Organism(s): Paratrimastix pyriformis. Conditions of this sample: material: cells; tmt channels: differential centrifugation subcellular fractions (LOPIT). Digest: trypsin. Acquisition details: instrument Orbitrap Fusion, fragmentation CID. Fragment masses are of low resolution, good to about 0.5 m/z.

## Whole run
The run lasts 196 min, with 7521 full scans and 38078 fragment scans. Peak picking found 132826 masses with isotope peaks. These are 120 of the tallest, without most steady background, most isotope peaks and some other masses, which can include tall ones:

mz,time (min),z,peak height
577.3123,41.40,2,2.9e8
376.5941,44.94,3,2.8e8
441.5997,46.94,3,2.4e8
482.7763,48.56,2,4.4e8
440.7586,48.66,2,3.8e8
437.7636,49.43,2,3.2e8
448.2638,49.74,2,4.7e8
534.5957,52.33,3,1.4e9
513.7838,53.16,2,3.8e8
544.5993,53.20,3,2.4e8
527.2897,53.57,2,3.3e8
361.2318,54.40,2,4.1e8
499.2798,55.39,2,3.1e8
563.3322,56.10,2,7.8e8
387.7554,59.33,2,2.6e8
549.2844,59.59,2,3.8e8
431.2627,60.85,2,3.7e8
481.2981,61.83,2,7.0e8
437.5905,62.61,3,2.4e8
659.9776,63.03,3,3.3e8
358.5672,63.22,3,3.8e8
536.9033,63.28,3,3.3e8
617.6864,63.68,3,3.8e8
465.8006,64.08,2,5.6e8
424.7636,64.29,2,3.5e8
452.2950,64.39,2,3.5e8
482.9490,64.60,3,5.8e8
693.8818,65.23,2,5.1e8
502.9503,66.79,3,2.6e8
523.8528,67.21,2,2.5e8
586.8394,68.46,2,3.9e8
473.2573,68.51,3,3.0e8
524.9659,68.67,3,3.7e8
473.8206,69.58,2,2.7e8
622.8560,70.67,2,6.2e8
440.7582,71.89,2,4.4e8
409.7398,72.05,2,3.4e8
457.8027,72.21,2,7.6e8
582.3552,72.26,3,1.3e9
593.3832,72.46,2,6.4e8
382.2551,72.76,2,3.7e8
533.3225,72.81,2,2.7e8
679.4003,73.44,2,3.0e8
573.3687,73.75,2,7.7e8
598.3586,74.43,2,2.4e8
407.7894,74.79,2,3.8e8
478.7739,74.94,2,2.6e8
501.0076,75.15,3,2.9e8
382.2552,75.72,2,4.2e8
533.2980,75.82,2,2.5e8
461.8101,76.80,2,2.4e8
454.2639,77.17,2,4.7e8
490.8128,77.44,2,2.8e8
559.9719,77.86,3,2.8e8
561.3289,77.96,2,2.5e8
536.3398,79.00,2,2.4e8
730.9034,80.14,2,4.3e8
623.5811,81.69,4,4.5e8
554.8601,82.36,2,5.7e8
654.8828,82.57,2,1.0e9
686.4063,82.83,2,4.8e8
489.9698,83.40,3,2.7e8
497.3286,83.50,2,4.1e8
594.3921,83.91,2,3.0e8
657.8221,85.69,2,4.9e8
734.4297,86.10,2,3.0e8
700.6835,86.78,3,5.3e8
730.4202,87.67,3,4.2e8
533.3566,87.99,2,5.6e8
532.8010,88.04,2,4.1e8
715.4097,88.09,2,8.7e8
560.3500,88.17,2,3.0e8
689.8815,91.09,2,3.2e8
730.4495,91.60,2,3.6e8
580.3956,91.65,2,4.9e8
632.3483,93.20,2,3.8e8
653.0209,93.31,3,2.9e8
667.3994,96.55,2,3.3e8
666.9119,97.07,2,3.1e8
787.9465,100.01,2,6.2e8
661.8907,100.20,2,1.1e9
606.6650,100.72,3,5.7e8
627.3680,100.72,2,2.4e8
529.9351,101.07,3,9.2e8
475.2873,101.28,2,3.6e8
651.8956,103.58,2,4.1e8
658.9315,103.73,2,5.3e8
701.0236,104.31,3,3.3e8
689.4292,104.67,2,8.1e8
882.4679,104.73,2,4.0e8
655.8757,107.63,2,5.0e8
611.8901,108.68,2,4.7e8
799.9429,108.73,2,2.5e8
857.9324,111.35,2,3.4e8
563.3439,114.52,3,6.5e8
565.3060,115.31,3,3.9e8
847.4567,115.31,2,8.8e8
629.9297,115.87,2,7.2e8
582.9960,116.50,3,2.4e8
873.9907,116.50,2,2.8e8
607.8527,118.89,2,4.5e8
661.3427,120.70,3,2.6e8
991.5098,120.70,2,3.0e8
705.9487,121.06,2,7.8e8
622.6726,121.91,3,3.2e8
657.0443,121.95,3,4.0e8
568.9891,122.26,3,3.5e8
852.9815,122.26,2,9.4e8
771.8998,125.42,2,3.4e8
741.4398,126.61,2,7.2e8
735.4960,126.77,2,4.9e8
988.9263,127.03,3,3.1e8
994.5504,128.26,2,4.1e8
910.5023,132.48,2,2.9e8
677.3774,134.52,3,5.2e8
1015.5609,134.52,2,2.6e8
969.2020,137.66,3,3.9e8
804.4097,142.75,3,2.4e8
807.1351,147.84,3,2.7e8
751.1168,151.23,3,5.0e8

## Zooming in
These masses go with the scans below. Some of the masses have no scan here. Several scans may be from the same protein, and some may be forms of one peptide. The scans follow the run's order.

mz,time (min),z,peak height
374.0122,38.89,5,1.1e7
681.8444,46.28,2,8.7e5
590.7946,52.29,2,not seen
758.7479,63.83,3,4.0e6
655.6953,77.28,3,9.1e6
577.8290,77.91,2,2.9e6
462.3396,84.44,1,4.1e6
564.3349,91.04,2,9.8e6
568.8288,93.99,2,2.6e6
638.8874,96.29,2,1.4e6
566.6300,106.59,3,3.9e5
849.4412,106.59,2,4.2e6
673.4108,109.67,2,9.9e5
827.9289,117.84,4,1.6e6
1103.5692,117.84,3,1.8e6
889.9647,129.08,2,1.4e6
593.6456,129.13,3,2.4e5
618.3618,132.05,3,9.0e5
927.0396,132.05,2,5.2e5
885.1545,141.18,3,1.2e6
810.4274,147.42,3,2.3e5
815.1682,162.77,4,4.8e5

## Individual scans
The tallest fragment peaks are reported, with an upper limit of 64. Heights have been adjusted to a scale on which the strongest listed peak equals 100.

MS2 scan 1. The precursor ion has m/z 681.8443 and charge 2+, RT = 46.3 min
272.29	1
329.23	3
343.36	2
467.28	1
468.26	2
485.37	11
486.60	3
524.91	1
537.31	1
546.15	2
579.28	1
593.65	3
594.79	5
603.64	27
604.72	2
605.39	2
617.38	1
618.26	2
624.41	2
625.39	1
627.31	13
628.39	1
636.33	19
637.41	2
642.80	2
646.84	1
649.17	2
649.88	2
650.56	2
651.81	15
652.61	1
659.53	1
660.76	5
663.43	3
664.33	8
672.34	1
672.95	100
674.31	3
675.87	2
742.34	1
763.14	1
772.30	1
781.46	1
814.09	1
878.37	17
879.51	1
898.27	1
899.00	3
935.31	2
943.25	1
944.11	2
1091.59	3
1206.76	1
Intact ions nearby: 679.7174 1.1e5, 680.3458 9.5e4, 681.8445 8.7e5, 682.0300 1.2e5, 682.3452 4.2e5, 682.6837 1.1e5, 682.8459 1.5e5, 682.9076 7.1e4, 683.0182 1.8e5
Peaks accounted for: y4 = 485.37; b1 = 343.36; b3 = 603.64; b5 = 878.37; b6 = 935.31; b7 = 1091.59; b8++ = 594.79; precursor-H2O++ = 672.95; b3 M+1 = 604.72; b5 M+1 = 879.51
Match: (tmt)-IMEC(cam)DGRPR - medium

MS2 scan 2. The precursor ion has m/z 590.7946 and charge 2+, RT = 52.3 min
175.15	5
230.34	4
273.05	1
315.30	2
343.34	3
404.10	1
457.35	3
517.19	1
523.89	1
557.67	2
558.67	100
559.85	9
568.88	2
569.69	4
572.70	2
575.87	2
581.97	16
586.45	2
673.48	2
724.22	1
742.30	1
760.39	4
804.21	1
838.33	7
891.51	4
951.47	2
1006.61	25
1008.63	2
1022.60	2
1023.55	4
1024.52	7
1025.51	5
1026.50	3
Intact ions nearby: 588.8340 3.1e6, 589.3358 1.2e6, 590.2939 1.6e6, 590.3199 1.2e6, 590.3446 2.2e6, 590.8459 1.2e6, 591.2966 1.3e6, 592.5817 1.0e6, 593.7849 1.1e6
Peaks accounted for: y1 = 175.15; y7 = 838.33; b1 = 343.34; b2 = 457.35; b4 = 673.48; b5 = 760.39; b6 = 891.51; b7 = 1006.61; a1 = 315.30; precursor-H2O++ = 581.97
Match: (tmt)-LNESSMDR - fairly high

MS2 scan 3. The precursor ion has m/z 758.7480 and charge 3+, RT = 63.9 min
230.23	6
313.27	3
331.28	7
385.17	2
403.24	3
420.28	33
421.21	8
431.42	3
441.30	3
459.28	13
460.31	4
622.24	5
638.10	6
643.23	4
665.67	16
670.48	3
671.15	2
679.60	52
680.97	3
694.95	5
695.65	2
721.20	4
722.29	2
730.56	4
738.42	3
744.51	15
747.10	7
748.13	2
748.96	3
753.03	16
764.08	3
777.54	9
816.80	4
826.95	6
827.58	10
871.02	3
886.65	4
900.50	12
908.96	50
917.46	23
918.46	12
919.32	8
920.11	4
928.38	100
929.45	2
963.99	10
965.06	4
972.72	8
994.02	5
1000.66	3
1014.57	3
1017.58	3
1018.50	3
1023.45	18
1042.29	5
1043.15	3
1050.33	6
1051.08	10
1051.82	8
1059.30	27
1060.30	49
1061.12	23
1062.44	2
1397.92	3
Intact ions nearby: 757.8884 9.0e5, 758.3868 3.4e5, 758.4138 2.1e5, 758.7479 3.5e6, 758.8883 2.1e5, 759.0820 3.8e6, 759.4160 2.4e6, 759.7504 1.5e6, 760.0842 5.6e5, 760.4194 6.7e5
Peaks accounted for: y3 = 420.28; y5 = 622.24; y8 = 917.46; y9++ = 638.10; y10++ = 694.95; y11++ = 730.56; y15++ = 908.96; y16++ = 972.72; b1 = 331.28; b5 = 744.51; b7 = 886.65; b8 = 1000.66; b9++ = 679.60; b11++ = 777.54; b12++ = 826.95; b14++ = 928.38; y3-NH3 = 403.24; y8-NH3 = 900.50; b2-H2O = 441.30; b9-H2O++ = 670.48; a2 = 431.42; b2 or y8++ = 459.28; y16-NH3++ or y16-H2O++ = 963.99; precursor-H2O+++ = 753.03; y3 M+1 = 421.21; y8 M+1 = 918.46
Match: (tmt)-TQPSTAANK(tmt)PVVSDMNR - high

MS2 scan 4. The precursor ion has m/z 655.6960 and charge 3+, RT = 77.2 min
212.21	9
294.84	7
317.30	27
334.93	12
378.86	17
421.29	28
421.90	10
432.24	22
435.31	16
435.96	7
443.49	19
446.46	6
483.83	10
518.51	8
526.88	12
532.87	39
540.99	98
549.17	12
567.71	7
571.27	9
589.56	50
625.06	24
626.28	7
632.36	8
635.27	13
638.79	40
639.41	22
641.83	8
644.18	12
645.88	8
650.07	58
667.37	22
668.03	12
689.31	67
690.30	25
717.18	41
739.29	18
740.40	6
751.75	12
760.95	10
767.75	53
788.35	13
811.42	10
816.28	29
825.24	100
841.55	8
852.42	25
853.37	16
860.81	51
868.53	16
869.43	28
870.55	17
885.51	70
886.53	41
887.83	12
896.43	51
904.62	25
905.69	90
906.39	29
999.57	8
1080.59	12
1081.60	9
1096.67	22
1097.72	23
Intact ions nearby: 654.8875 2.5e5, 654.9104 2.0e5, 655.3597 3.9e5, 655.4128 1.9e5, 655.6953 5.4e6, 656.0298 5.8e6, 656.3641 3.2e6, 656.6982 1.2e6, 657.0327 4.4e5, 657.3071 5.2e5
Peaks accounted for: y4 = 446.46; y6 = 632.36; y7 = 689.31; y8 = 788.35; y9 = 885.51; y9++ = 443.49; y10 = 999.57; y11 = 1096.67; y11++ = 549.17; y15++ = 767.75; b2 = 432.24; b3++ = 294.84; b5++ = 378.86; b6 = 869.43; b6++ = 435.31; b7++ = 483.83; b8 = 1080.59; b8++ = 540.99; b9++ = 589.56; b10++ = 638.79; b12++ = 717.18; b15++ = 860.81; b16++ = 896.43; b3-NH3 = 571.27; a6 = 841.55; y3 or b1 = 317.30; b11++ or b4-H2O = 667.37; y16++ or b14++ = 825.24; precursor-H2O+++ = 650.07; y7 M+1 = 690.30; b6 M+1 = 870.55; y9 M+1 = 886.53; b8 M+1 = 1081.60
Match: (tmt)-SDRPAIPNPVGVSEAAR - high

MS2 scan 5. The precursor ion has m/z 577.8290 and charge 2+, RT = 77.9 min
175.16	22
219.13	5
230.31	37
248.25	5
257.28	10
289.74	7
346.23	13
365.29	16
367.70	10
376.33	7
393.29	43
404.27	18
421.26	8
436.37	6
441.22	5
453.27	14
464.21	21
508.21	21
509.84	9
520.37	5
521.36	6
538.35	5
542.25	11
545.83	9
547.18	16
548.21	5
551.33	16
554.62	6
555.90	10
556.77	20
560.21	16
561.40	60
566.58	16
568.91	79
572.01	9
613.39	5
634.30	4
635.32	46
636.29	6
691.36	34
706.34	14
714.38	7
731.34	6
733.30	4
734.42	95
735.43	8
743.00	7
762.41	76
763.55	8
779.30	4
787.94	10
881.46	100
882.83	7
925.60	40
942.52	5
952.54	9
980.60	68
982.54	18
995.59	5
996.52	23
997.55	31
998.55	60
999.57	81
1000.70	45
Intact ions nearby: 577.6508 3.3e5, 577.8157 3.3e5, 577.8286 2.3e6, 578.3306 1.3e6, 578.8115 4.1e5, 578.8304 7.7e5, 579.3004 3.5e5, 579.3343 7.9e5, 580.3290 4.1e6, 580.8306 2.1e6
Peaks accounted for: y1 = 175.16; y3 = 421.26; y4 = 520.37; y5 = 634.30; y6 = 691.36; y6++ = 346.23; y7 = 762.41; b1 = 393.29; b2 = 464.21; b3 = 521.36; b4 = 635.32; b5 = 734.42; b6 = 881.46; b7 = 980.60; y3-NH3 = 404.27; a1 = 365.29; a2 = 436.37; a7 = 952.54; precursor-H2O++ = 568.91; b4 M+1 = 636.29; b5 M+1 = 735.43; y7 M+1 = 763.55
Match: (tmt)-YAGNVFVR - high

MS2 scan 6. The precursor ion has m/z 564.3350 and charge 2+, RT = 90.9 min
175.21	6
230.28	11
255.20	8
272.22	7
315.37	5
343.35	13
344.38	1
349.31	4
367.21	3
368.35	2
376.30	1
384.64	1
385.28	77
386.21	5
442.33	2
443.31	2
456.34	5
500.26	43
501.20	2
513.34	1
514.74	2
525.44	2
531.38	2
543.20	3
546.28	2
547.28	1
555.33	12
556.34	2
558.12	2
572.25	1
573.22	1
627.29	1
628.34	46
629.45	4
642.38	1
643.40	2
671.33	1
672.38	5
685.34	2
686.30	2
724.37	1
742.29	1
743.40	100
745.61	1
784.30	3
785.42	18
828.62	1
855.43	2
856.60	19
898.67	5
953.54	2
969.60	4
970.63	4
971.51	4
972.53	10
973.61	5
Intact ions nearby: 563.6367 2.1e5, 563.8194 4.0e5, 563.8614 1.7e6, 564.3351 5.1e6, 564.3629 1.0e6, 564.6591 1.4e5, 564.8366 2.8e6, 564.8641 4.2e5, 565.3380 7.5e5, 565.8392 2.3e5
Peaks accounted for: y1 = 175.21; y2 = 272.22; y3 = 385.28; y4 = 500.26; y6 = 672.38; y7 = 785.42; b1 = 343.35; b2 = 456.34; b4 = 628.34; b5 = 743.40; b6 = 856.60; b7 = 953.54; y2-NH3 = 255.20; y3-H2O = 367.21; a1 = 315.37; precursor-H2O++ = 555.33; y3 M+1 = 386.21; y4 M+1 = 501.20; b4 M+1 = 629.45
Match: (tmt)-IIGDDLPR - high

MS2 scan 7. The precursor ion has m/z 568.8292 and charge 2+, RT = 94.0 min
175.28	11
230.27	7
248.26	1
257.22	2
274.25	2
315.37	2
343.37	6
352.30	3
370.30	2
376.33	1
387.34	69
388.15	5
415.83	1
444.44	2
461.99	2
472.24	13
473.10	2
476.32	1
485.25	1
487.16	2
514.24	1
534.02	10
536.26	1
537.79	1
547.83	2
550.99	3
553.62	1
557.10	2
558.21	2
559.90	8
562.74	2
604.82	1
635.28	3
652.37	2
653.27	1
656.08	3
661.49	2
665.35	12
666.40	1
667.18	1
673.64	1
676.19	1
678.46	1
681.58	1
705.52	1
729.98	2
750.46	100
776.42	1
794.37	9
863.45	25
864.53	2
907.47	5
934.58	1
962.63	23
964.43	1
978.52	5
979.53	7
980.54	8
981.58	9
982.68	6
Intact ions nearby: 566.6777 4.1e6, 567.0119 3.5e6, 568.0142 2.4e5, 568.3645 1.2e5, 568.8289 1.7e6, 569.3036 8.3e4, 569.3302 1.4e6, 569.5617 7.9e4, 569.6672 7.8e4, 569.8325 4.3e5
Peaks accounted for: y1 = 175.28; y3 = 387.34; y5 = 665.35; y6 = 794.37; b1 = 343.37; b2 = 472.24; b3 = 635.28; b4 = 750.46; b5 = 863.45; b6 = 962.63; y3-NH3 = 370.30; a1 = 315.37; a2 = 444.44; precursor-H2O++ = 559.90; y3 M+1 = 388.15; b2 M+1 = 473.10; y5 M+1 = 666.40; b5 M+1 = 864.53
Match: (tmt)-LEYDLVR - high

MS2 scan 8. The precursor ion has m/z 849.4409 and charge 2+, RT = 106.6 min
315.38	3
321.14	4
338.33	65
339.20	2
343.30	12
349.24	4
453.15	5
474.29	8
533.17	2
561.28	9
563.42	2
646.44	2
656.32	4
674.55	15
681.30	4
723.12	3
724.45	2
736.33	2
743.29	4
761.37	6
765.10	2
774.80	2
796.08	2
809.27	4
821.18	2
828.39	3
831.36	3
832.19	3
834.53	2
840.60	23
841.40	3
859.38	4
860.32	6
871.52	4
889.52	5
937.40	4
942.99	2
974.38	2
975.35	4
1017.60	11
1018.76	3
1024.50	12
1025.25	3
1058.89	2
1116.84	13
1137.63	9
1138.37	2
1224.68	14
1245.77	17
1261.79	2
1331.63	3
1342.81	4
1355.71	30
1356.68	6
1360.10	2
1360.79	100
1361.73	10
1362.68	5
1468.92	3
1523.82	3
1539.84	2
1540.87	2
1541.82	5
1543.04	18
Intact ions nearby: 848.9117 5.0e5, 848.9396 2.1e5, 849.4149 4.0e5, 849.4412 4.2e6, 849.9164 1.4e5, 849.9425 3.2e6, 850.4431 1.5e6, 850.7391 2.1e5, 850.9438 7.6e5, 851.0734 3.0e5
Peaks accounted for: y2 = 338.33; y3 = 453.15; y5 = 681.30; y7 = 937.40; y8 = 1024.50; y9 = 1137.63; y10 = 1224.68; y11 = 1355.71; b1 = 343.30; b2 = 474.29; b3 = 561.28; b4 = 674.55; b5 = 761.37; b6 = 889.52; b7 = 1017.60; b8 = 1116.84; b9 = 1245.77; b10 = 1360.79; b11 = 1523.82; y2-NH3 = 321.14; b6-H2O = 871.52; b10-H2O = 1342.81; a1 = 315.38; a4 = 646.44; precursor-H2O++ = 840.60; b7 M+1 = 1018.76; y11 M+1 = 1356.68; b10 M+1 = 1361.73
Match: (tmt)-IMSLSQQVEDYR - high

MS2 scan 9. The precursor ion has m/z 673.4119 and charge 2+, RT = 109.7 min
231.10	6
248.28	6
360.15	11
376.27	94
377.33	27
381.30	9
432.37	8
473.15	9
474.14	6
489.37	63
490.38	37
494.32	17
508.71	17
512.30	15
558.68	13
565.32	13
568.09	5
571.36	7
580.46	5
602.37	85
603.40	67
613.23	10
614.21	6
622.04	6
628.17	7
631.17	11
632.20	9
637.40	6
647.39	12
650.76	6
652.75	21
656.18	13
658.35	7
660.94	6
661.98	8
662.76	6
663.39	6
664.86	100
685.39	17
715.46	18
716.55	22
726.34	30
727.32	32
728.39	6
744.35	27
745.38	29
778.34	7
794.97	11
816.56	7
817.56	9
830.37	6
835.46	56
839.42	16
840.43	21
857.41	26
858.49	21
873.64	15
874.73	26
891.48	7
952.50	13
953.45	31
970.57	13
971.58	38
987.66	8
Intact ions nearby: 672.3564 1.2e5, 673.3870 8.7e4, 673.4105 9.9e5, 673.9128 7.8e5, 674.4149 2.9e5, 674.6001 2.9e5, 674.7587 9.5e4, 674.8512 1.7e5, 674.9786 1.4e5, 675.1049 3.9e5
Peaks accounted for: y1 = 376.27; y2 = 489.37; y3 = 602.37; y4 = 715.46; y5 = 816.56; y6 = 873.64; b2 = 231.10; b3 = 360.15; b4 = 473.15; b6 = 631.17; b7 = 744.35; b8 = 857.41; b9 = 970.57; b5-H2O = 512.30; b6-H2O = 613.23; b7-H2O = 726.34; b8-H2O = 839.42; b9-H2O = 952.50; precursor-H2O++ = 664.86; y1 M+1 = 377.33
Match: TEELGTILLK(tmt) - high

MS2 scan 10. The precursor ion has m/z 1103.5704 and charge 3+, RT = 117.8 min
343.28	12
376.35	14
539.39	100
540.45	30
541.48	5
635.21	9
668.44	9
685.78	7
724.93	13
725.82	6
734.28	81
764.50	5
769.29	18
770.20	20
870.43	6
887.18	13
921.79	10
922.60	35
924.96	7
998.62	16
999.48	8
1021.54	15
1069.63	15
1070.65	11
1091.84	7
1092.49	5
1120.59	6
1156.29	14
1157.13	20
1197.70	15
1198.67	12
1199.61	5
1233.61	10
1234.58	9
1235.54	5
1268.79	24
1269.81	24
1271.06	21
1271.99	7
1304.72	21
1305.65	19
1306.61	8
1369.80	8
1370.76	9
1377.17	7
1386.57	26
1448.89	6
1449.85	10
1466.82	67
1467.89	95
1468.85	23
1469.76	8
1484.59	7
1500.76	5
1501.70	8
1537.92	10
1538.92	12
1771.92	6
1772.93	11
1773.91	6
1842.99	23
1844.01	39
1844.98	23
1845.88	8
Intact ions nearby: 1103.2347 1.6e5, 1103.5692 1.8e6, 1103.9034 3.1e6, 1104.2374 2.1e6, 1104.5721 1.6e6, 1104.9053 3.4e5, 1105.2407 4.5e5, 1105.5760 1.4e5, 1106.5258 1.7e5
Peaks accounted for: y1 = 376.35; y3 = 668.44; y5 = 870.43; y6 = 998.62; y7 = 1069.63; y8 = 1197.70; y11 = 1466.82; y11++ = 734.28; y12 = 1537.92; b1 = 343.28; b5 = 764.50; b14 = 1771.92; b15 = 1842.99; b19++ = 1120.59; b20++ = 1156.29; y11-H2O = 1448.89; y11-NH3 = 1449.85; y2 or b3 = 539.39; y9++ or b10++ = 635.21; b10 or y9 = 1268.79; y6 M+1 = 999.48; y8 M+1 = 1198.67
Match: (tmt)-IPVPQC(cam)STGVTC(cam)ELAPTAQAQTTEYK(tmt) - high

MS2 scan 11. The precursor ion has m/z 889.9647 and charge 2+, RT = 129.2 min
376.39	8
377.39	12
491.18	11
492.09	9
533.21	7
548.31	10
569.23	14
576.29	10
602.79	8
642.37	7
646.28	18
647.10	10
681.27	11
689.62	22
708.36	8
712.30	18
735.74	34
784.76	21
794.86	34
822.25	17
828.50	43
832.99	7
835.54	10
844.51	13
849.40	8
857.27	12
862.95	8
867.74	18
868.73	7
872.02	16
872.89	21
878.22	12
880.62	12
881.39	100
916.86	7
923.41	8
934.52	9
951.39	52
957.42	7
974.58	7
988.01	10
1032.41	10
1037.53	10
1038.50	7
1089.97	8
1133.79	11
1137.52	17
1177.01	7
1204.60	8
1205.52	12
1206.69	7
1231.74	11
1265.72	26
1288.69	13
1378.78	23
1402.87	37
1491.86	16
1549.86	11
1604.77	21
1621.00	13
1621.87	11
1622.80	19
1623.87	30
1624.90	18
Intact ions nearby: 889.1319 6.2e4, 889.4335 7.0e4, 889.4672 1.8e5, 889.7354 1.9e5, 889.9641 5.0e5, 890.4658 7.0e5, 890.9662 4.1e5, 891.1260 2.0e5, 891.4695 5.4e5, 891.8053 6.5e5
Peaks accounted for: y5 = 642.37; y6 = 828.50; y7 = 957.42; y9 = 1231.74; y10 = 1288.69; y11 = 1402.87; b1 = 377.39; b2 = 491.18; b3 = 548.31; b4 = 708.36; b5 = 822.25; b6 = 951.39; b7 = 1137.52; b8 = 1265.72; b9 = 1378.78; b10 = 1491.86; b11 = 1604.77; b6-NH3 = 934.52; a6 = 923.41; precursor-H2O++ = 881.39
Match: (tmt)-FNGC(cam)NEWQLLIR - high

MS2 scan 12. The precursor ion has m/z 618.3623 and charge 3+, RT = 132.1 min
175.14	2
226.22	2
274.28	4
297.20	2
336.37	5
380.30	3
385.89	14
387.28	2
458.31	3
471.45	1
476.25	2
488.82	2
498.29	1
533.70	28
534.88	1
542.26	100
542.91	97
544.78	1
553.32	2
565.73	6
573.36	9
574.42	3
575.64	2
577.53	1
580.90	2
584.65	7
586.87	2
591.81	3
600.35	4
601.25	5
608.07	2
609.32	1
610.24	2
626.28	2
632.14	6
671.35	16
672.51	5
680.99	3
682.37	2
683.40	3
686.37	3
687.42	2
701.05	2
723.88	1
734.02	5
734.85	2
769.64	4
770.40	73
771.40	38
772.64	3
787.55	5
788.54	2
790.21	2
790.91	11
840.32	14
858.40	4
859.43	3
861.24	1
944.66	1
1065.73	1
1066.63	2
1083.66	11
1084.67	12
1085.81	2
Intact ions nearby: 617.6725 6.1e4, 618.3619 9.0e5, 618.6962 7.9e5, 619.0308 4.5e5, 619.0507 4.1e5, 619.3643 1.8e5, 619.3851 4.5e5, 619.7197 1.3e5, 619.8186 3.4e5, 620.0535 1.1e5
Peaks accounted for: y1 = 175.14; y2 = 274.28; y3 = 387.28; y4 = 458.31; y5 = 573.36; y6 = 686.37; y7 = 787.55; y8 = 858.40; y10 = 1083.66; y10++ = 542.26; y11++ = 591.81; b4 = 600.35; b5 = 671.35; b6 = 770.40; b6++ = 385.89; b13++ = 734.02; b14++ = 790.91; b15++ = 840.32; b9++ or y10-H2O++ = 533.70; y5 M+1 = 574.42; b5 M+1 = 672.51; b6 M+1 = 771.40; y7 M+1 = 788.54; y8 M+1 = 859.43
Match: (tmt)-GIAEAVPQATLDALVR - high

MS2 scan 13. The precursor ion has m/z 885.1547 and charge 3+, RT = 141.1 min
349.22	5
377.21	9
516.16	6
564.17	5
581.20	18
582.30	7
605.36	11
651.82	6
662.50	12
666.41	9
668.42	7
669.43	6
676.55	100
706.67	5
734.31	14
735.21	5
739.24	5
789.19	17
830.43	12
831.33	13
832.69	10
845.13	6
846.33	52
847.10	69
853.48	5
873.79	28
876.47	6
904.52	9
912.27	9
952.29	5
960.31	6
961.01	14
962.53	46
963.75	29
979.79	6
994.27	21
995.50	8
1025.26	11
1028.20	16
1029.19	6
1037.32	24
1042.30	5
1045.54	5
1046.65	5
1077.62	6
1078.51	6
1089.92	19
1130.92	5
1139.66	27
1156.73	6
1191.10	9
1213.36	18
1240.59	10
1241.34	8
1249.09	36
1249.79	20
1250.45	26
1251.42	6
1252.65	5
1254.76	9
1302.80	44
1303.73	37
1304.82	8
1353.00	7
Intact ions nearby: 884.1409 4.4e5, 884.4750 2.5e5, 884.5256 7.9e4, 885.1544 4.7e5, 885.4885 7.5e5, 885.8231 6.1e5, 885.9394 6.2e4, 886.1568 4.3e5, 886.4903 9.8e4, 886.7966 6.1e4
Peaks accounted for: y5 = 581.20; y6 = 668.42; y7 = 831.33; y8 = 962.53; y9 = 1077.62; y11 = 1302.80; y11++ = 651.82; y12++ = 830.43; y14++ = 961.01; y15++ = 1025.26; y16++ = 1089.92; b1 = 377.21; b3 = 605.36; b4 = 734.31; b6 = 994.27; b7++ = 676.55; b9++ = 789.19; b10++ = 846.33; b11++ = 912.27; b13++ = 1037.32; b16++ = 1191.10; b17++ = 1240.59; y5-NH3 = 564.17; b13-H2O++ = 1028.20; a1 = 349.22; y5 M+1 = 582.30; b4 M+1 = 735.21; y11 M+1 = 1303.73
Match: (tmt)-FVEELFK(tmt)PQDMYSPPLVR - high

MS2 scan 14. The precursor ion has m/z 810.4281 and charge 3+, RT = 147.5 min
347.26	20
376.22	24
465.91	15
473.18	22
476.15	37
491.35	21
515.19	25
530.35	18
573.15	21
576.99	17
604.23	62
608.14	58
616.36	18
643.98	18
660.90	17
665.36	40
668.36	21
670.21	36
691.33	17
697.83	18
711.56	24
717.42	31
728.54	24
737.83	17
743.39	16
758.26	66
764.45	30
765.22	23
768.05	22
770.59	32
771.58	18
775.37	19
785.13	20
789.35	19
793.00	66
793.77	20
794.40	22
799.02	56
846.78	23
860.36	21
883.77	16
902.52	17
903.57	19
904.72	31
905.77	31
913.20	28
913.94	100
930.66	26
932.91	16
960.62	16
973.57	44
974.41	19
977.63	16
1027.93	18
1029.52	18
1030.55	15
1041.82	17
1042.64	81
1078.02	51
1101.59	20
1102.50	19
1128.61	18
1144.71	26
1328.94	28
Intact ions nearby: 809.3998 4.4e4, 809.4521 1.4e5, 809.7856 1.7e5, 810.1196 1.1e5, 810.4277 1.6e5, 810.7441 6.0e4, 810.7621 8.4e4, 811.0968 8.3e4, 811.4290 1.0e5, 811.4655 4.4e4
Peaks accounted for: y3 = 347.26; y4 = 476.15; y5 = 604.23; y6 = 717.42; y8 = 973.57; y9 = 1101.59; y10++ = 608.14; b4 = 616.36; b7 = 930.66; b8 = 1029.52; b9 = 1144.71; b11 = 1328.94; b13++ = 793.00; b15++ = 913.94; b16++ = 977.63; b18++ = 1078.02; b15-H2O++ = 904.72; a7 = 902.52; y8 M+1 = 974.41; b8 M+1 = 1030.55
Match: (tmt)-MAALEGQVDALQQQLQEATR - high

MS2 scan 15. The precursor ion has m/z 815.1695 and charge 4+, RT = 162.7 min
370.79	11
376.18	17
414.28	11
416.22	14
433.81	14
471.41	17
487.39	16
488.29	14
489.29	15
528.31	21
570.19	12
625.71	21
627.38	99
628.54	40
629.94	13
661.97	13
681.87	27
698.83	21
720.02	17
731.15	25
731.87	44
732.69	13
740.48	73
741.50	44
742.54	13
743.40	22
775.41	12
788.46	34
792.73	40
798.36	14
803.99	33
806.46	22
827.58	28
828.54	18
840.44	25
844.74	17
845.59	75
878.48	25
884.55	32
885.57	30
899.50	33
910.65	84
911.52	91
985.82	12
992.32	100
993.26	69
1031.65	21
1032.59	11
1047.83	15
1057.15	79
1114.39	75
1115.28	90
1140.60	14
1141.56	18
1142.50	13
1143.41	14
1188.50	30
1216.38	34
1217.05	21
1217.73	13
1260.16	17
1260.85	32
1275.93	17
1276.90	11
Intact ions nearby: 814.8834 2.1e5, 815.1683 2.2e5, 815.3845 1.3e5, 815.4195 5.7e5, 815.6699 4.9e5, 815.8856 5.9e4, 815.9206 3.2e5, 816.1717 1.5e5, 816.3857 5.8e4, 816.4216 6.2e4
Peaks accounted for: y4 = 570.19; y11++ = 681.87; y15++ = 910.65; y16++ = 992.32; y16+++ = 661.97; y18++ = 1114.39; y20++ = 1216.38; b2 = 471.41; b3 = 528.31; b4 = 627.38; b5 = 740.48; b6 = 827.58; b7 = 884.55; b8 = 1031.65; b24+++ = 985.82; y3-NH3 = 416.22; b18-H2O++ = 1115.28; b4 M+1 = 628.54; b5 M+1 = 741.50; b6 M+1 = 828.54; b8 M+1 = 1032.59
Match: (tmt)-IQGVLSGFDEYMNLVLTHAQEIHEER - high

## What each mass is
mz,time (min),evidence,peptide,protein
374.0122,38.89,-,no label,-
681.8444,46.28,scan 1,(tmt)-IMEC(cam)DGRPR (uncertain),"Adaptor protein complex 4 (AP-4) (A0ABQ8UJF9), if the peptide is right"
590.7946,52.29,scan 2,(tmt)-LNESSMDR,Uncharacterized protein (A0ABQ8UR88)
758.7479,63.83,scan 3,(tmt)-TQPSTAANK(tmt)PVVSDMNR,Adaptor protein complex 4 (AP-4) (A0ABQ8UJF9)
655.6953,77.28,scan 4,(tmt)-SDRPAIPNPVGVSEAAR,Proteasome activator protein (A0ABQ8UU96)
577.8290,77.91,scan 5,(tmt)-YAGNVFVR,Adaptor protein complex 4 (AP-4) (A0ABQ8UJF9)
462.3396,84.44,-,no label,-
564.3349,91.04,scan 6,(tmt)-IIGDDLPR,Proteasome activator protein (A0ABQ8UU96)
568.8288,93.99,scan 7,(tmt)-LEYDLVR,Uncharacterized protein (A0ABQ8UR88)
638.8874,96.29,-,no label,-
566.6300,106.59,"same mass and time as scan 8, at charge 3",(tmt)-IMSLSQQVEDYR,Proteasome activator protein (A0ABQ8UU96)
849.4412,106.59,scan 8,(tmt)-IMSLSQQVEDYR,Proteasome activator protein (A0ABQ8UU96)
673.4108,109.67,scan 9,TEELGTILLK(tmt),Small nuclear ribonucleoprotein E (A0ABQ8US44)
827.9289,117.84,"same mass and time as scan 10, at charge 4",(tmt)-IPVPQC(cam)STGVTC(cam)ELAPTAQAQTTEYK(tmt),Adaptor protein complex 4 (AP-4) (A0ABQ8UJF9)
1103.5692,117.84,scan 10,(tmt)-IPVPQC(cam)STGVTC(cam)ELAPTAQAQTTEYK(tmt),Adaptor protein complex 4 (AP-4) (A0ABQ8UJF9)
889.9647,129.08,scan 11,(tmt)-FNGC(cam)NEWQLLIR,Adaptor protein complex 4 (AP-4) (A0ABQ8UJF9)
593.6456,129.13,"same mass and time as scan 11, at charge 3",(tmt)-FNGC(cam)NEWQLLIR,Adaptor protein complex 4 (AP-4) (A0ABQ8UJF9)
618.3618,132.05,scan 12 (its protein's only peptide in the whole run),(tmt)-GIAEAVPQATLDALVR,Heterogeneous nuclear ribonucleoprotein Q (A0ABQ8UK91) (rests on one peptide)
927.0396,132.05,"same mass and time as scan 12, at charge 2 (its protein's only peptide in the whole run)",(tmt)-GIAEAVPQATLDALVR,Heterogeneous nuclear ribonucleoprotein Q (A0ABQ8UK91) (rests on one peptide)
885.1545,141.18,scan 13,(tmt)-FVEELFK(tmt)PQDMYSPPLVR,Uncharacterized protein (A0ABQ8UR88)
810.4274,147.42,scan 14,(tmt)-MAALEGQVDALQQQLQEATR,DUF2428 domain-containing protein (A0ABQ8UUE0)
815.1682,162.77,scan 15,(tmt)-IQGVLSGFDEYMNLVLTHAQEIHEER,Small nuclear ribonucleoprotein E (A0ABQ8US44)

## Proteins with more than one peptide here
- Scans 2, 7 and 13: 3 peptides of Uncharacterized protein (PAPYR_1762, A0ABQ8UR88). These scans cover residues 51-68, 82-89 and 152-158 of its 433 residues.
- Scans 3, 5, 10 and 11: 4 peptides of Adaptor protein complex 4 (AP-4) (PAPYR_5907, A0ABQ8UJF9). These scans cover residues 960-976, 1122-1155 and 1168-1179 of its 1212 residues. Scan 1 may belong here too.
- Scans 4, 6 and 8: 3 peptides of Proteasome activator protein (PAPYR_2573, A0ABQ8UU96). These scans cover residues 21-37, 47-54 and 56-67 of its 240 residues.
- Scans 9 and 15: 2 peptides of Small nuclear ribonucleoprotein E (PAPYR_3546, A0ABQ8US44). These scans cover residues 30-65 of its 83 residues.